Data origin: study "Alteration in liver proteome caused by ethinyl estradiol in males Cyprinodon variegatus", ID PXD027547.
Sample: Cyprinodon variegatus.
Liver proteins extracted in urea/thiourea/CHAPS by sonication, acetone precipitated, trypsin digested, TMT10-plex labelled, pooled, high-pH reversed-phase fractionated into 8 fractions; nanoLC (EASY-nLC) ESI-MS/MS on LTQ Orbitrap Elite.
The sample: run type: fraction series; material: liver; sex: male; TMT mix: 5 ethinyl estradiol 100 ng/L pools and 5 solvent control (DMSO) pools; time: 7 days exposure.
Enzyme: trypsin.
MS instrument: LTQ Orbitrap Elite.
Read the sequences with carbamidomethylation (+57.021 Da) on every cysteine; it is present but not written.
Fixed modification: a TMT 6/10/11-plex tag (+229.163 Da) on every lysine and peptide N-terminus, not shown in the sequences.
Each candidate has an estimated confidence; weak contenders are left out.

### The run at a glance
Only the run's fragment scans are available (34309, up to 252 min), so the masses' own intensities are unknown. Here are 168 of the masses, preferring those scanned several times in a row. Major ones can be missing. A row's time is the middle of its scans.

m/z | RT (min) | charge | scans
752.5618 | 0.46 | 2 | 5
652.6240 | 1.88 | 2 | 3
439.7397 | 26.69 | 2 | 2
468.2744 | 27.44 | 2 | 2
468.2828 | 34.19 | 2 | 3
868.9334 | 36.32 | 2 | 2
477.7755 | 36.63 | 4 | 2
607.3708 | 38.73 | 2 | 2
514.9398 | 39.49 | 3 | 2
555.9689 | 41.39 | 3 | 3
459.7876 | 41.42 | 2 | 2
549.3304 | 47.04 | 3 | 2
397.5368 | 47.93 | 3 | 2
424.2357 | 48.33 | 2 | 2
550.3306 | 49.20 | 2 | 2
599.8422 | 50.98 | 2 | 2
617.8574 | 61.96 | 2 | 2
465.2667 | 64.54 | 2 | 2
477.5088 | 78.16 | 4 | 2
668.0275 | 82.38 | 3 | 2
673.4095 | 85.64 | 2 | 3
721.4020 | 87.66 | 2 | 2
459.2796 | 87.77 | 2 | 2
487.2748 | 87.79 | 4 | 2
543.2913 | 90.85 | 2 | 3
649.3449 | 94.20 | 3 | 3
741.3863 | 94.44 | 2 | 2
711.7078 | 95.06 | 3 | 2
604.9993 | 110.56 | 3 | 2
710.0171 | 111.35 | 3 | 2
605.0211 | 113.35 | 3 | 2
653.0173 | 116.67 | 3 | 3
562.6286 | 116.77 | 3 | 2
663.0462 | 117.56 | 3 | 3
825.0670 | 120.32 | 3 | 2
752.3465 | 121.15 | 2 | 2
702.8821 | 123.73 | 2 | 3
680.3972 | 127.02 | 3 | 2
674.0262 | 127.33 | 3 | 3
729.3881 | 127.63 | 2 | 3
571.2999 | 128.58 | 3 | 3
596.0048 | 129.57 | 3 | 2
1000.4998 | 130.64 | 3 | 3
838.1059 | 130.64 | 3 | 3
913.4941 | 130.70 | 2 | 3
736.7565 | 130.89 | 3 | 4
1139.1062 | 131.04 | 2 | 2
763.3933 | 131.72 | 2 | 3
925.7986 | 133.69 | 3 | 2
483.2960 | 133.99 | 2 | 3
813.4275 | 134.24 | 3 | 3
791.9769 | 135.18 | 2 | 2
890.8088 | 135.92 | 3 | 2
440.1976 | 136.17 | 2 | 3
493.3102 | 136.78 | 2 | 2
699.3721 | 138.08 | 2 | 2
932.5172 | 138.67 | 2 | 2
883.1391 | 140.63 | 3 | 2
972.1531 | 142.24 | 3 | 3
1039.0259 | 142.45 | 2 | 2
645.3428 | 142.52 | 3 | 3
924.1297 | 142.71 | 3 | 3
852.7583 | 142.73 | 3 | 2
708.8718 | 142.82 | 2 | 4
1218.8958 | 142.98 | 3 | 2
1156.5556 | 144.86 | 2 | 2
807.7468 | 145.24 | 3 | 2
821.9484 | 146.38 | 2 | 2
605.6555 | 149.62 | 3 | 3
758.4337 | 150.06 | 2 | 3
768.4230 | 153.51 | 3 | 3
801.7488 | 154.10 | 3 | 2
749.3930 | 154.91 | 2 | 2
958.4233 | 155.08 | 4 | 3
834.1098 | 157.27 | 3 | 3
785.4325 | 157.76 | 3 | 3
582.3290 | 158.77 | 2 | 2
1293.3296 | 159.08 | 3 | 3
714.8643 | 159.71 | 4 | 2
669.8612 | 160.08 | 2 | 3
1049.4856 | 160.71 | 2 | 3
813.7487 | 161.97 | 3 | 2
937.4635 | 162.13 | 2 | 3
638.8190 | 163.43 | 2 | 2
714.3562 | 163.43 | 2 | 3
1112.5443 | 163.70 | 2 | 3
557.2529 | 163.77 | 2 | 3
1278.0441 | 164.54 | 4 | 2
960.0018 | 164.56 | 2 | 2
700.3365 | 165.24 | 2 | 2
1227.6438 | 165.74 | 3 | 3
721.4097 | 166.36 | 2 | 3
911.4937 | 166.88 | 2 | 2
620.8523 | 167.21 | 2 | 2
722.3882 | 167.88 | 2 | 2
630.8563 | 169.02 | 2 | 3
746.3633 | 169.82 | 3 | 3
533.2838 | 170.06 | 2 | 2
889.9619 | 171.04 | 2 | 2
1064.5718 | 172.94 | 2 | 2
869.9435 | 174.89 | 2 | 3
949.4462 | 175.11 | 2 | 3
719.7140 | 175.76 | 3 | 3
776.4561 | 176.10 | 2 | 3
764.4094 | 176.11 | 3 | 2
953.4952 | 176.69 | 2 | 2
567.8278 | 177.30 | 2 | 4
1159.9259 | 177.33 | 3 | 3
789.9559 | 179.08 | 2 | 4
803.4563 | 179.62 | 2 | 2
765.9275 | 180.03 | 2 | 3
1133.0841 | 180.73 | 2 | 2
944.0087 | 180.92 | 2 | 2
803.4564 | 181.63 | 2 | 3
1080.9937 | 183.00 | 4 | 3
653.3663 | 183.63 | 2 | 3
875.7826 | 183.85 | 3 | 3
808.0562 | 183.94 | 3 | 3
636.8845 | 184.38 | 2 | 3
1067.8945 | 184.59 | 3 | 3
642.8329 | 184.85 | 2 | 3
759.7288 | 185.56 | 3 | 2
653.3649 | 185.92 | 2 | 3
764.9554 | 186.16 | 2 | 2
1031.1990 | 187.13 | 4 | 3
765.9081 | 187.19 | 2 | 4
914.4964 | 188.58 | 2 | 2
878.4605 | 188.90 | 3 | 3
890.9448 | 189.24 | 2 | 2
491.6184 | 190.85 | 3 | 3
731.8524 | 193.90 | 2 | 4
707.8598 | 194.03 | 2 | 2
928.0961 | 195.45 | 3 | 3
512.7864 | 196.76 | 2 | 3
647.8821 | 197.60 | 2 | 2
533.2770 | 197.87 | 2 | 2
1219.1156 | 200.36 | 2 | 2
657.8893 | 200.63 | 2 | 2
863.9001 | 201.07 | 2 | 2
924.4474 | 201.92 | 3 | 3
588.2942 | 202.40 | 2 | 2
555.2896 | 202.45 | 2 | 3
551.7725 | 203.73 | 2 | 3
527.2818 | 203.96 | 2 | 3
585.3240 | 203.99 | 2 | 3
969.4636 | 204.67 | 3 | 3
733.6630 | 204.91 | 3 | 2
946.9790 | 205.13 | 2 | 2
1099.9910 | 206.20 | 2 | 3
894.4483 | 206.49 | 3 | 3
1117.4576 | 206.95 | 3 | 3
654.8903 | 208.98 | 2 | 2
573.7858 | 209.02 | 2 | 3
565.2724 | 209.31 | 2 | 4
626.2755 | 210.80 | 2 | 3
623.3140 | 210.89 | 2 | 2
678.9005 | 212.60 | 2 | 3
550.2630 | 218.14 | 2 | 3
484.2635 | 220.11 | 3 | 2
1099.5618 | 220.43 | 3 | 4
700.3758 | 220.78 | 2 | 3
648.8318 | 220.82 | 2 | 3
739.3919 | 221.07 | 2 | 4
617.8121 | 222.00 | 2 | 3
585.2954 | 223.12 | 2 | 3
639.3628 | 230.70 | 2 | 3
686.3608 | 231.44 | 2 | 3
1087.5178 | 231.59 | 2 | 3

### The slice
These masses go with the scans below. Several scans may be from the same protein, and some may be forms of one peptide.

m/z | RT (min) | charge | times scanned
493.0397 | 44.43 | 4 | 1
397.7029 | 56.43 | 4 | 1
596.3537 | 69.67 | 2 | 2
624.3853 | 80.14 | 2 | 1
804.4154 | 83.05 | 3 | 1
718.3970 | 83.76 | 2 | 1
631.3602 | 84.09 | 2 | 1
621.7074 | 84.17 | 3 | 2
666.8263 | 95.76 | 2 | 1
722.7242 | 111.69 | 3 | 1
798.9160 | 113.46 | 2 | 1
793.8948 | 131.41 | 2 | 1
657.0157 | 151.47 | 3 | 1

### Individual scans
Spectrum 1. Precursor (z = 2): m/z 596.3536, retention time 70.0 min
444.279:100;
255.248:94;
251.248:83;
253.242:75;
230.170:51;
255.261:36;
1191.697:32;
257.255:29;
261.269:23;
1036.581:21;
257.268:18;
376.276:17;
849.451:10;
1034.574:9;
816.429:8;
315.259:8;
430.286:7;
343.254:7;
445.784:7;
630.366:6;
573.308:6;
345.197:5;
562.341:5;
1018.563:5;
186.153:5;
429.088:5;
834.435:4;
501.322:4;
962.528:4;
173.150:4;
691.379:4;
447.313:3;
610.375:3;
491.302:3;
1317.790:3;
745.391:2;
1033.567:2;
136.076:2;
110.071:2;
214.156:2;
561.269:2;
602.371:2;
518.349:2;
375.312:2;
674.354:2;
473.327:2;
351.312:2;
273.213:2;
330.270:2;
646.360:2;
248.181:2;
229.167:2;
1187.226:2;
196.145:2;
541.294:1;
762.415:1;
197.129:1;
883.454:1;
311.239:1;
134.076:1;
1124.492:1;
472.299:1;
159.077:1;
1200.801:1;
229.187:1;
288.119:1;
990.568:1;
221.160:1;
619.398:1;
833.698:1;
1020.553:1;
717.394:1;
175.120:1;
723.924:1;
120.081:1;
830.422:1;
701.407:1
Rank 1: LSAEADK
How sure: probable
Alternative assignments: n/a
From: Direct IAP-binding protein with low pI (A0A3Q2GMS0)
Identified fragments: 230.170 (whole tag); 1191.697 (parent); 376.276 (y1); 849.451 (y6); 816.429 (b6); 315.259 (a1); 430.286 (b2); 343.254 (b1); 630.366 (b4); 562.341 (y3); 501.322 (b3); 691.379 (y4); 491.302 (y2); 745.391 (y5-NH3); 602.371 (a4); 674.354 (y4-NH3); 473.327 (a3); 762.415 (y5); 701.407 (b5)

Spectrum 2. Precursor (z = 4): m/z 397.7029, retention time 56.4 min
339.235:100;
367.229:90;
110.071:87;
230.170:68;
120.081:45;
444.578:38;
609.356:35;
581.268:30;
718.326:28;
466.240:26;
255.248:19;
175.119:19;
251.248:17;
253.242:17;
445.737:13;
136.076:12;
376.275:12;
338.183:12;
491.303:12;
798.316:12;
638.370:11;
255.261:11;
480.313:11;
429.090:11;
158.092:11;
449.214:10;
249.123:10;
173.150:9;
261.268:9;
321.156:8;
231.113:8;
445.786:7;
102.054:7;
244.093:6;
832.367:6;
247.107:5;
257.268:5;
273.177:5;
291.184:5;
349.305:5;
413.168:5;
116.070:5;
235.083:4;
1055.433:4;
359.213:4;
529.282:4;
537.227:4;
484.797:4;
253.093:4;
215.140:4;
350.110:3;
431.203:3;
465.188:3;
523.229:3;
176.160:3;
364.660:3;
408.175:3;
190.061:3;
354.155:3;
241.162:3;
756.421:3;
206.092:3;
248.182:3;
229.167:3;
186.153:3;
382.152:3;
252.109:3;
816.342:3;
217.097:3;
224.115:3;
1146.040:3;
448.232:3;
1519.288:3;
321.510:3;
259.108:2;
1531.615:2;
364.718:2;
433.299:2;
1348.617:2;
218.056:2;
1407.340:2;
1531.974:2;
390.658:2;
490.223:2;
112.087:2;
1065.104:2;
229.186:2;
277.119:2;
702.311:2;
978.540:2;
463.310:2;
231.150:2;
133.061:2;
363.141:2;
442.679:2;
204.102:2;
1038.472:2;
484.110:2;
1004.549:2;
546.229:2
Rank 1: HLEFNHDQYR
How sure: secure
Alternative assignments: n/a
From: N-acetylneuraminate-9-phosphate synthase (A0A3Q2EFL1)
Identified fragments: 339.235 (a1); 367.229 (b1); 110.071 (immonium H); 230.170 (whole tag); 120.081 (immonium F); 609.356 (b3); 581.268 (y4); 718.326 (y5); 466.240 (y3); 175.119 (y1); 136.076 (immonium Y); 338.183 (y2); 480.313 (b2); 158.092 (y1-NH3); 449.214 (y3-NH3); 249.123 (int. EF-CO); 321.156 (y2-NH3); 102.054 (immonium E); 244.093 (int. DQ); 832.367 (y6); 253.093 (int. HD); 408.175 (y6-NH3²⁺); 756.421 (b4); 252.109 (int. NH); 224.115 (int. NH-CO); 448.232 (y3-H2O); 259.108 (int. EF-H2O); 490.223 (y7²⁺); 112.087 (immonium R-NH3); 277.119 (int. EF); 546.229 (y8-NH3²⁺)

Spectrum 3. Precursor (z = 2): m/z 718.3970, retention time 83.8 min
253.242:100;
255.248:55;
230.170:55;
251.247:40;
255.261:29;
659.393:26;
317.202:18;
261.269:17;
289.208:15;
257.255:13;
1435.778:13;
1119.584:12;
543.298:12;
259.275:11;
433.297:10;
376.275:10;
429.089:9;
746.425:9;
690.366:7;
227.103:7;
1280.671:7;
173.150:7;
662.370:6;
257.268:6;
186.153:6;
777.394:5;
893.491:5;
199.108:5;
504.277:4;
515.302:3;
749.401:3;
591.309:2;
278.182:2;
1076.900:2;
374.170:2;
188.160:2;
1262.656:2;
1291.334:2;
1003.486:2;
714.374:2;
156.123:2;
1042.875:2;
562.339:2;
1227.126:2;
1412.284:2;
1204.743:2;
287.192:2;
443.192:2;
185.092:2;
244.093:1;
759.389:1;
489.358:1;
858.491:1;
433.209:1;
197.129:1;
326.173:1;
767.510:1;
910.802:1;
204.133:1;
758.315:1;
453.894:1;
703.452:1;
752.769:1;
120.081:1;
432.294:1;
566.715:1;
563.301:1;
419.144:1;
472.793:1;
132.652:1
Rank 1: SPEFSPEGK
How sure: secure
Alternative assignments: n/a
From: Amylo-alpha-1, 6-glucosidase, 4-alpha-glucanotransferase a (A0A3Q2DR60)
Identified fragments: 230.170 (whole tag); 659.393 (y4); 317.202 (b1); 289.208 (a1); 1435.778 (parent); 1119.584 (y8); 543.298 (b3); 433.297 (y2); 376.275 (y1); 746.425 (y5); 690.366 (b4); 662.370 (a4); 777.394 (b5); 893.491 (y6); 515.302 (a3); 749.401 (a5); 374.170 (int. PEF); 1003.486 (b7); 562.339 (y3); 759.389 (b5-H2O); 120.081 (immonium F)

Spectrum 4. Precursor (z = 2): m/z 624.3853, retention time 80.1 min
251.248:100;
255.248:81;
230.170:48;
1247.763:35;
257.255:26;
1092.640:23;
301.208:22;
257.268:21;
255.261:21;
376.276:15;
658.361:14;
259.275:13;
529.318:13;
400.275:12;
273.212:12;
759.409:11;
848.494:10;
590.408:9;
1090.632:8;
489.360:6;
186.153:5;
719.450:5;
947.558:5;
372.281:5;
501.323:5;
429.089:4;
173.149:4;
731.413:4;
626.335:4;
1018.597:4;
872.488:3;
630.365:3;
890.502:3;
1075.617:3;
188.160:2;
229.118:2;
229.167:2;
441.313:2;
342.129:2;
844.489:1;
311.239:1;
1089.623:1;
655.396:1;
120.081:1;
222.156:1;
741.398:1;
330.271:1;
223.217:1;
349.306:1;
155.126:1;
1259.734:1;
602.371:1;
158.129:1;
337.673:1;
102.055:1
Rank 1: AVEETLK
How sure: secure
Alternative assignments: n/a
From: Triokinase/FMN cyclase (A0A3Q2CTX9)
Identified fragments: 230.170 (whole tag); 1247.763 (parent); 301.208 (b1); 376.276 (y1); 658.361 (b4); 529.318 (b3); 400.275 (b2); 273.212 (a1); 759.409 (b5); 848.494 (y5); 590.408 (y3); 489.360 (y2); 719.450 (y4); 947.558 (y6); 372.281 (a2); 501.323 (a3); 731.413 (a5); 872.488 (b6); 630.365 (a4); 741.398 (b5-H2O); 102.055 (immonium E)

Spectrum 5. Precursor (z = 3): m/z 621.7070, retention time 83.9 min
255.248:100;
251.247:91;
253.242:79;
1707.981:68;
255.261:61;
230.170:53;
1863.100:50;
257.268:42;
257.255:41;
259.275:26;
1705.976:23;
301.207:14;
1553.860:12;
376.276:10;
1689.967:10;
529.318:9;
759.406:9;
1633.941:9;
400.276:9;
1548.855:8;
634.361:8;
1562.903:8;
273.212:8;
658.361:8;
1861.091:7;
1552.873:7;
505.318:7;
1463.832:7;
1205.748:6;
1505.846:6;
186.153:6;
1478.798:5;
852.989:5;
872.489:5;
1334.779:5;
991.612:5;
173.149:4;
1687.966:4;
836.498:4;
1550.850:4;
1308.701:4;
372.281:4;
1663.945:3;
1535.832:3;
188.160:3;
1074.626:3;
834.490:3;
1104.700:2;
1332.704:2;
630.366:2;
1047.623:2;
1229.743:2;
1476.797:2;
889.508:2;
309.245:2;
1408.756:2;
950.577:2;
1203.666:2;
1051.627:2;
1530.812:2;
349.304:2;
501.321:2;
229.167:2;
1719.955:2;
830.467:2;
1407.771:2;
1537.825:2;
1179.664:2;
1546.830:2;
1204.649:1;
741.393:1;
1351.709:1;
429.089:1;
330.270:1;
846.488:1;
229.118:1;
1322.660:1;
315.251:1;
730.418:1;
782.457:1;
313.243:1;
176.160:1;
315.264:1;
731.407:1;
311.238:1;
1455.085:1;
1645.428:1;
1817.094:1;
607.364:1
Relative to scan 4, this peptide measures about 615.34 Da heavier. The peaks in common include scan 4's b1, b2, b3, b4, b5, b6 and y1. Moved by the same mass: that scan's y2 to 1104.700 (y5 here), y3 to 1205.748 (y6 here), y4 to 1334.779 (y7 here), y5 to 1463.832 (y8 here), y6 to 1562.903 (y9 here).
Rank 1: AVEETLKEEK
How sure: probable
Alternative assignments: n/a
From: Triokinase/FMN cyclase (A0A3Q2CTX9)
Identified fragments: 230.170 (whole tag); 1863.100 (parent); 301.207 (b1); 376.276 (y1); 529.318 (b3); 759.406 (b5); 400.276 (b2); 634.361 (y3); 1562.903 (y9); 273.212 (a1); 658.361 (b4); 505.318 (y2); 1463.832 (y8); 1205.748 (y6); 872.489 (b6); 1334.779 (y7); 991.612 (y4); 372.281 (a2); 1104.700 (y5); 630.366 (a4); 1229.743 (b7); 501.321 (a3); 741.393 (b5-H2O)

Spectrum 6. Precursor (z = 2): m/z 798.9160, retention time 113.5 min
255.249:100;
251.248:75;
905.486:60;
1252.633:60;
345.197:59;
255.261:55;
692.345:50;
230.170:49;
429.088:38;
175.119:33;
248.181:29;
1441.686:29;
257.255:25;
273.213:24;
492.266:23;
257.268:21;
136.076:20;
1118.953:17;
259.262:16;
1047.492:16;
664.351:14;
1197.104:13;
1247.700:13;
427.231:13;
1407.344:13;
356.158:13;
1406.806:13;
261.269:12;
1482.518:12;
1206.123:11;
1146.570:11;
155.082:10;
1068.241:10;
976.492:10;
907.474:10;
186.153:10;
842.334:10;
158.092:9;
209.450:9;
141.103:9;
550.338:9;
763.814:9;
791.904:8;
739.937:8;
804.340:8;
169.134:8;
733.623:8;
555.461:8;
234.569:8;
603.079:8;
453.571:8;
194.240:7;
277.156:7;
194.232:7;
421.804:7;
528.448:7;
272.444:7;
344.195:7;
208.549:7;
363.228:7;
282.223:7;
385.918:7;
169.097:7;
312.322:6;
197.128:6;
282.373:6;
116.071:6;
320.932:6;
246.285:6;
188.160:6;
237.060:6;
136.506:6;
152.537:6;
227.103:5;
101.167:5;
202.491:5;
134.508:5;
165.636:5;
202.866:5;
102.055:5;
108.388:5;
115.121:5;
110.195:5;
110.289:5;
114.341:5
Rank 1: N[Deamidated]FAEPGSNVYLR
How sure: secure
Alternative assignments: n/a
From: Amylo-alpha-1, 6-glucosidase, 4-alpha-glucanotransferase a (A0A3Q2DR60)
Identified fragments: 905.486 (y8); 1252.633 (y11); 345.197 (b1); 692.345 (b4); 230.170 (whole tag); 175.119 (y1); 492.266 (b2); 136.076 (immonium Y); 1047.492 (b8); 664.351 (a4); 356.158 (int. PGSN); 1146.570 (b9); 158.092 (y1-NH3); 550.338 (y4); 102.055 (immonium E)

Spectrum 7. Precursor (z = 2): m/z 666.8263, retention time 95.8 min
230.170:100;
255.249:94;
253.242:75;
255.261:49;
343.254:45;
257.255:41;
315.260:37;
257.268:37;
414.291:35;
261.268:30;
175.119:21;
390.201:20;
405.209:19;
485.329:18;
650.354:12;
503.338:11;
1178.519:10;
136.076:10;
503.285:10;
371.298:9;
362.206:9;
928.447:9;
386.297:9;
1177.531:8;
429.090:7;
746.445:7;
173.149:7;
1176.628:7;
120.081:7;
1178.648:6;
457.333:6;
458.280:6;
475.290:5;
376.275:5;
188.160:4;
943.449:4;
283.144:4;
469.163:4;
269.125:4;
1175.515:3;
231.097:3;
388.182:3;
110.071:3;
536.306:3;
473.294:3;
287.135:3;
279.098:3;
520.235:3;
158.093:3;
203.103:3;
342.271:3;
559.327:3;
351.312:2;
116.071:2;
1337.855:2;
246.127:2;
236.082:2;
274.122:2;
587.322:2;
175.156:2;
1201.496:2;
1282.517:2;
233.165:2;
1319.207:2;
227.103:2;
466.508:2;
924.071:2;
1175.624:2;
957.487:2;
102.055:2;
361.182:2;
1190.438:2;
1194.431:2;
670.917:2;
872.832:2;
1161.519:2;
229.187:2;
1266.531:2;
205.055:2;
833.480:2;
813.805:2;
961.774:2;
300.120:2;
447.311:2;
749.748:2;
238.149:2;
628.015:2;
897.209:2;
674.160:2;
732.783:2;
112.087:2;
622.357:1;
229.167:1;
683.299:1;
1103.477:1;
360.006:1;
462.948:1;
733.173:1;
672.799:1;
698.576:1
Rank 1: CIFYDTER
How sure: secure
Alternative assignments: n/a
From: WD repeat-containing protein 44 (A0A3Q2CWM7)
Identified fragments: 230.170 (whole tag); 175.119 (y1); 390.201 (b1); 405.209 (y3); 650.354 (b3); 136.076 (immonium Y); 503.285 (b2); 362.206 (a1); 928.447 (b5); 120.081 (immonium F); 475.290 (a2); 943.449 (y7); 388.182 (y3-NH3); 287.135 (y2-NH3); 520.235 (y4); 158.093 (y1-NH3); 102.055 (immonium E); 112.087 (immonium R-NH3); 622.357 (a3); 683.299 (y5)

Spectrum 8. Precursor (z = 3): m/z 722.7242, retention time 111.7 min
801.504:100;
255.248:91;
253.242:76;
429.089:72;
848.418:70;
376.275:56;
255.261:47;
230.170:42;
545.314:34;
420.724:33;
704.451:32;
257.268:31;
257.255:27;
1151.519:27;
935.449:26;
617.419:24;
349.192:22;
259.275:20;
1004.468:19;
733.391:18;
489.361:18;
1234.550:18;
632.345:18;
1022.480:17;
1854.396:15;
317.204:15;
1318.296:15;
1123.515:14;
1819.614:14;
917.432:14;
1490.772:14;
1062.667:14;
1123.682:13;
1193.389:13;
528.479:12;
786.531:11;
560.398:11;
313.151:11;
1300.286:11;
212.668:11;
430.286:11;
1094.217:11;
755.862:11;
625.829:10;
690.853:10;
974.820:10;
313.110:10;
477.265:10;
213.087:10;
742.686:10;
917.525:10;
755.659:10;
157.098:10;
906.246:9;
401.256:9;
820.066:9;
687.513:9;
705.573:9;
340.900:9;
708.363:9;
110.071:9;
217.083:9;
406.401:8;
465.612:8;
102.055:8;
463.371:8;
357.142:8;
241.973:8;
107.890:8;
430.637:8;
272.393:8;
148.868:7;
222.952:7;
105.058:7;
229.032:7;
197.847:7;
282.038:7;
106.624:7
Rank 1: SLDSTDSSETIPSGALK
How sure: secure
Alternative assignments: n/a
From: WD repeat-containing protein 44 (A0A3Q2CWM7)
Identified fragments: 801.504 (y6); 848.418 (b6); 376.275 (y1); 230.170 (whole tag); 545.314 (b3); 704.451 (y5); 1151.519 (b9); 935.449 (b7); 617.419 (y4); 1004.468 (b8-H2O); 733.391 (b5); 489.361 (y2); 632.345 (b4); 1022.480 (b8); 317.204 (b1); 560.398 (y3); 313.151 (int. PSGA); 430.286 (b2); 401.256 (y6²⁺); 102.055 (immonium E)

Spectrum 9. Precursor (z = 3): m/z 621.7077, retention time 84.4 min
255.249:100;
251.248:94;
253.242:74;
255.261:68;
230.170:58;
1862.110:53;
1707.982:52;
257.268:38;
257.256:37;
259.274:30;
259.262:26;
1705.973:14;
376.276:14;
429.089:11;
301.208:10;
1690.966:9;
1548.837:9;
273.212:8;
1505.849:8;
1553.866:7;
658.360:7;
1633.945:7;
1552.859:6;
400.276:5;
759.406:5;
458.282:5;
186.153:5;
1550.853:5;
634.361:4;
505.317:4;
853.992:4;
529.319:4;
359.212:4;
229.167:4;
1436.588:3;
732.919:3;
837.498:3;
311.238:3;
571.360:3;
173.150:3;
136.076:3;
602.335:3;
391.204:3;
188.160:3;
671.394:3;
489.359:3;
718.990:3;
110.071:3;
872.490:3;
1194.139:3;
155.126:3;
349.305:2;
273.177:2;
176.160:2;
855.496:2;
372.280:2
Same precursor as scan 5. Shared peaks include that scan's b2, b3, b4, b5, b6, y1, y2 and y3.
Rank 1: AVEETLKEEK
How sure: probable
Alternative assignments: n/a
From: Triokinase/FMN cyclase (A0A3Q2CTX9)
Identified fragments: 230.170 (whole tag); 376.276 (y1); 301.208 (b1); 273.212 (a1); 658.360 (b4); 400.276 (b2); 759.406 (b5); 634.361 (y3); 505.317 (y2); 529.319 (b3); 872.490 (b6); 372.280 (a2)

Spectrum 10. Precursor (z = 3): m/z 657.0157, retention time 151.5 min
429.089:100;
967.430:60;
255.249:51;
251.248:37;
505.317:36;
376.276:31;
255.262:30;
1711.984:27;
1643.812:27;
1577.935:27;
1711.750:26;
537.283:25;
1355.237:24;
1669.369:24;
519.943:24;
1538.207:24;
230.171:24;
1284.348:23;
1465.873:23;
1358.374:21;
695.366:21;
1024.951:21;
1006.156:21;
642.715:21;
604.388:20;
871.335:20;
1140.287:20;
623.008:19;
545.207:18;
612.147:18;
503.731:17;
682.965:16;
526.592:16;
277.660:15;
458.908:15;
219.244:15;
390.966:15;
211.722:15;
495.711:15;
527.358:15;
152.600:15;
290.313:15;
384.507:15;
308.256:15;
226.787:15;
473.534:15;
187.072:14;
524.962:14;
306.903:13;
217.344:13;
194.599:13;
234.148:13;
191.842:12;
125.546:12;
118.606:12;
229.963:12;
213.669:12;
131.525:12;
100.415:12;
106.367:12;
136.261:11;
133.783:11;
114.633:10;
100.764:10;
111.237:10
Rank 1: SYGWEDVGELVEK
How sure: favoured
Alternative assignments: n/a
From: Amylo-alpha-1, 6-glucosidase, 4-alpha-glucanotransferase a (A0A3Q2DR60), if the peptide is right
Identified fragments: 967.430 (b6); 505.317 (y2); 376.276 (y1); 537.283 (b3); 230.171 (whole tag); 604.388 (y3)

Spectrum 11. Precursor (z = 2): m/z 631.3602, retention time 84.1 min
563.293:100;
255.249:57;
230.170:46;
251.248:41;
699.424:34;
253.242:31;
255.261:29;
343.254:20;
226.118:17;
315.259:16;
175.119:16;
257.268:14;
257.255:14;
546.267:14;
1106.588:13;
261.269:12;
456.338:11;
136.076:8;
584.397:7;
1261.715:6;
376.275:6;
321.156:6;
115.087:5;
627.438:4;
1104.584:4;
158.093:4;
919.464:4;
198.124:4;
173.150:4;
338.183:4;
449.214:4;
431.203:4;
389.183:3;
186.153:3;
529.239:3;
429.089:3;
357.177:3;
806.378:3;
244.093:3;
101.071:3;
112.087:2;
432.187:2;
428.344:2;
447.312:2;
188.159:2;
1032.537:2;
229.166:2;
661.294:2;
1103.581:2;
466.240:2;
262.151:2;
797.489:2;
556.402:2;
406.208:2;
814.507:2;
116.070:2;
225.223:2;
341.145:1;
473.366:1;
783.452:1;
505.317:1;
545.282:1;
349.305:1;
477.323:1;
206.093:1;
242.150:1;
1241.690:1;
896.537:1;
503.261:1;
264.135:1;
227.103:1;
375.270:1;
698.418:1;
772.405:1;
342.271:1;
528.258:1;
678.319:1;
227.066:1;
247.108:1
Rank 1: IIQDPQYR
How sure: secure
Alternative assignments: n/a
From: Amylo-alpha-1, 6-glucosidase, 4-alpha-glucanotransferase a (A0A3Q2DR60)
Identified fragments: 563.293 (y4); 230.170 (whole tag); 699.424 (b4); 343.254 (b1); 226.118 (int. PQ); 315.259 (a1); 175.119 (y1); 546.267 (y4-NH3); 456.338 (b2); 136.076 (immonium Y); 584.397 (b3); 1261.715 (parent); 321.156 (y2-NH3); 158.093 (y1-NH3); 919.464 (y7); 198.124 (int. PQ-CO); 338.183 (y2); 449.214 (y3-NH3); 389.183 (int. PQY); 357.177 (int. IQD); 806.378 (y6); 244.093 (int. QD); 101.071 (immonium Q); 112.087 (immonium R-NH3); 428.344 (a2); 661.294 (y5-NH3); 466.240 (y3); 556.402 (a3); 341.145 (int. QDP); 545.282 (y4-H2O); 242.150 (int. IQ); 678.319 (y5)

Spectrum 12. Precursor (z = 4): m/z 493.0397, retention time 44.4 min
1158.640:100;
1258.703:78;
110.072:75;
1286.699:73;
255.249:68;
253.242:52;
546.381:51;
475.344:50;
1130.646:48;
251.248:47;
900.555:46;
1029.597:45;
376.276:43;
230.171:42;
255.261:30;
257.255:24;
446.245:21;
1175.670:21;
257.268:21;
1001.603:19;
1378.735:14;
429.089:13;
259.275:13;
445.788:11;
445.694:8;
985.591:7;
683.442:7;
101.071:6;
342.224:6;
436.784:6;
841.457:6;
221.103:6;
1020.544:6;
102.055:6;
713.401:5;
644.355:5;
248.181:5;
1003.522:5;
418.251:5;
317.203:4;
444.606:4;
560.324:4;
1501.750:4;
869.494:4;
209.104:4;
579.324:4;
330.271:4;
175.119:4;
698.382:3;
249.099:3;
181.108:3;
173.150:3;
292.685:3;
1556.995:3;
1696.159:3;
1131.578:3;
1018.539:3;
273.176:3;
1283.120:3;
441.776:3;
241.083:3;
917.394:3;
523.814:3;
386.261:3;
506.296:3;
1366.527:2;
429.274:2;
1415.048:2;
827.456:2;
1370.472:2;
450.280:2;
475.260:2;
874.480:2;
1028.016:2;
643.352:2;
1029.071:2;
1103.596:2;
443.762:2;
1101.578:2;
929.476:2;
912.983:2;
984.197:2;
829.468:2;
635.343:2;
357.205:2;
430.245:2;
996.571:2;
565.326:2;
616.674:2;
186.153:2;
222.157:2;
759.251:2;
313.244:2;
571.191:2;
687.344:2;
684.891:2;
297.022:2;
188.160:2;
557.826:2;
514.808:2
Rank 1: SEPKEEQHAVK
How sure: secure
Alternative assignments: n/a
From: WD repeat-containing protein 44 (A0A3Q2CWM7)
Identified fragments: 1158.640 (b6); 1258.703 (a7); 110.072 (immonium H); 1286.699 (b7); 546.381 (y3); 475.344 (y2); 1130.646 (a6); 900.555 (b4); 1029.597 (b5); 376.276 (y1); 230.171 (whole tag); 446.245 (b2); 1001.603 (a5); 683.442 (y4); 101.071 (immonium Q); 342.224 (y4²⁺); 841.457 (int. PKEEQ); 102.055 (immonium E); 713.401 (int. EPKE); 418.251 (a2); 317.203 (b1); 209.104 (int. HA); 181.108 (int. HA-CO); 441.776 (b4-H2O²⁺); 506.296 (b5-H2O²⁺); 475.260 (b8³⁺); 635.343 (b7-NH3²⁺)

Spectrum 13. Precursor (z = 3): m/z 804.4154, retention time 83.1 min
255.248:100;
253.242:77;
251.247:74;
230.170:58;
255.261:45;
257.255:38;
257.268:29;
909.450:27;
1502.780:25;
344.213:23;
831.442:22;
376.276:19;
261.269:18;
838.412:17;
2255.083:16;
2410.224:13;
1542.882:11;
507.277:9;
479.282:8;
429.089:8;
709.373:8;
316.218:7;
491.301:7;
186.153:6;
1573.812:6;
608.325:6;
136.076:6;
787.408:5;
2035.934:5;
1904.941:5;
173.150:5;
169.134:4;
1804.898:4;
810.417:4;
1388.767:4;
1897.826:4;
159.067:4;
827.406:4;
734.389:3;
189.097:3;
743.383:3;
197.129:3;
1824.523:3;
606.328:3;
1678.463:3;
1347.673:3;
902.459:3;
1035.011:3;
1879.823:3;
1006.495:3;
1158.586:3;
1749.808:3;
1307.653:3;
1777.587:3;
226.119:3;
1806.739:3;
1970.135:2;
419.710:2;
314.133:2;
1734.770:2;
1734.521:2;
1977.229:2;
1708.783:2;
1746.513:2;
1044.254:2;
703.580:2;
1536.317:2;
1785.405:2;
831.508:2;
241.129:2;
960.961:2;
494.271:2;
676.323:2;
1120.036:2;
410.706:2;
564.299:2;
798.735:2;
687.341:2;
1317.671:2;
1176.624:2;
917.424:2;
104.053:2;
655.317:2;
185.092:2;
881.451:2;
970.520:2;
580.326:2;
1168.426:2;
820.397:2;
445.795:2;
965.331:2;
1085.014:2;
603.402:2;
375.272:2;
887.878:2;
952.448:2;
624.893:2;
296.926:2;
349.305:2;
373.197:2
Rank 1: NYTTEAPVMSTRPQDDK
How sure: secure
Alternative assignments: n/a
From: Triokinase/FMN cyclase (A0A3Q2CTX9)
Identified fragments: 230.170 (whole tag); 909.450 (b6); 1502.780 (y11); 344.213 (b1); 831.442 (y5); 376.276 (y1); 838.412 (b5); 507.277 (b2); 479.282 (a2); 709.373 (b4); 316.218 (a1); 491.301 (y2); 1573.812 (y12); 608.325 (b3); 136.076 (immonium Y); 787.408 (y12²⁺); 2035.934 (b16); 1904.941 (y15); 810.417 (a5); 734.389 (y4); 743.383 (y11-NH3²⁺); 606.328 (y3); 902.459 (y14²⁺); 1006.495 (b7); 1158.586 (y8-NH3); 960.961 (b15²⁺); 494.271 (y6²⁺); 798.735 (parent-NH3³⁺); 104.053 (immonium M); 881.451 (a6); 970.520 (y6-NH3); 580.326 (a3); 820.397 (b5-H2O); 952.448 (b15-NH3²⁺)

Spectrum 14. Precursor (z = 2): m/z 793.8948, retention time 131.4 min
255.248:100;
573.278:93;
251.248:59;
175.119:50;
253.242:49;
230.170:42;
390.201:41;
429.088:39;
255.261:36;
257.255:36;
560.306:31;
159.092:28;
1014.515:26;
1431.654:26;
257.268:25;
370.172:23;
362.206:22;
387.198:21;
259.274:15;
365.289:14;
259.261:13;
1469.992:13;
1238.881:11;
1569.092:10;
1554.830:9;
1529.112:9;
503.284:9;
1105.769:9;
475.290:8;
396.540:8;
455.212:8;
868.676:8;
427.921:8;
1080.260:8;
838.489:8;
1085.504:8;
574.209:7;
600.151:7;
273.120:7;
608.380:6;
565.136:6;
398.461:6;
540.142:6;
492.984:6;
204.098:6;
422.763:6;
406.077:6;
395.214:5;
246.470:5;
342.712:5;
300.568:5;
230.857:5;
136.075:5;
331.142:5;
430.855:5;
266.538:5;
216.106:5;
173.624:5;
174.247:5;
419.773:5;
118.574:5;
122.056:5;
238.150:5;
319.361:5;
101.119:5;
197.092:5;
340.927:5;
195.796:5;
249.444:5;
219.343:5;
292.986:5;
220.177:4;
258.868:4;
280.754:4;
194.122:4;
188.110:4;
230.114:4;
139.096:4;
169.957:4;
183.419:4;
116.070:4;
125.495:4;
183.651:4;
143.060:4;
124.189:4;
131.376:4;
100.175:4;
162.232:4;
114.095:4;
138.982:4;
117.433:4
Rank 1: CLGPLEDWPDR
How sure: favoured
Alternative assignments: n/a
From: Amylo-alpha-1, 6-glucosidase, 4-alpha-glucanotransferase a (A0A3Q2DR60), if the peptide is right
Identified fragments: 573.278 (y4); 175.119 (y1); 230.170 (whole tag); 390.201 (b1); 560.306 (b3); 159.092 (immonium W); 1014.515 (b7); 370.172 (y3-NH3); 362.206 (a1); 387.198 (y3); 503.284 (b2); 475.290 (a2); 455.212 (int. PLED); 273.120 (y2-NH3)

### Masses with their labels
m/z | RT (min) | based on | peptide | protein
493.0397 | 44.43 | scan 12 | SEPKEEQHAVK | WD repeat-containing protein 44 (A0A3Q2CWM7)
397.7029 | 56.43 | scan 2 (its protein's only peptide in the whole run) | HLEFNHDQYR | N-acetylneuraminate-9-phosphate synthase (A0A3Q2EFL1) (rests on one peptide)
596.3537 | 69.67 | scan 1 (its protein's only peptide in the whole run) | LSAEADK | Direct IAP-binding protein with low pI (A0A3Q2GMS0) (rests on one peptide)
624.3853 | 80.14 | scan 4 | AVEETLK | Triokinase/FMN cyclase (A0A3Q2CTX9)
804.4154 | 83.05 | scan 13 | NYTTEAPVMSTRPQDDK | Triokinase/FMN cyclase (A0A3Q2CTX9)
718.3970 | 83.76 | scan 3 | SPEFSPEGK | Amylo-alpha-1, 6-glucosidase, 4-alpha-glucanotransferase a (A0A3Q2DR60)
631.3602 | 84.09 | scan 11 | IIQDPQYR | Amylo-alpha-1, 6-glucosidase, 4-alpha-glucanotransferase a (A0A3Q2DR60)
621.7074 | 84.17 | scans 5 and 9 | AVEETLKEEK | Triokinase/FMN cyclase (A0A3Q2CTX9)
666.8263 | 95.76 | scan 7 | CIFYDTER | WD repeat-containing protein 44 (A0A3Q2CWM7)
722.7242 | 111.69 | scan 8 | SLDSTDSSETIPSGALK | WD repeat-containing protein 44 (A0A3Q2CWM7)
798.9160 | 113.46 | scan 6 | N[Deamidated]FAEPGSNVYLR | Amylo-alpha-1, 6-glucosidase, 4-alpha-glucanotransferase a (A0A3Q2DR60)
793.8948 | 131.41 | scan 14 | CLGPLEDWPDR (uncertain) | Amylo-alpha-1, 6-glucosidase, 4-alpha-glucanotransferase a (A0A3Q2DR60), if the peptide is right
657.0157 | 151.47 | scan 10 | SYGWEDVGELVEK (uncertain) | Amylo-alpha-1, 6-glucosidase, 4-alpha-glucanotransferase a (A0A3Q2DR60), if the peptide is right

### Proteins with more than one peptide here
- Scans 3, 6 and 11: 3 peptides of Amylo-alpha-1, 6-glucosidase, 4-alpha-glucanotransferase a (A0A3Q2DR60). These scans cover residues 184-192, 333-340 and 468-479 of its 593 residues. Scans 10 and 14 may belong here too.
- Scans 4, 5, 9 and 13: 3 peptides of Triokinase/FMN cyclase (A0A3Q2CTX9). These scans cover residues 278-294 and 480-489 of its 489 residues.
- Scans 7, 8 and 12: 3 peptides of WD repeat-containing protein 44 (A0A3Q2CWM7). These scans cover residues 95-105, 714-721 and 869-885 of its 910 residues.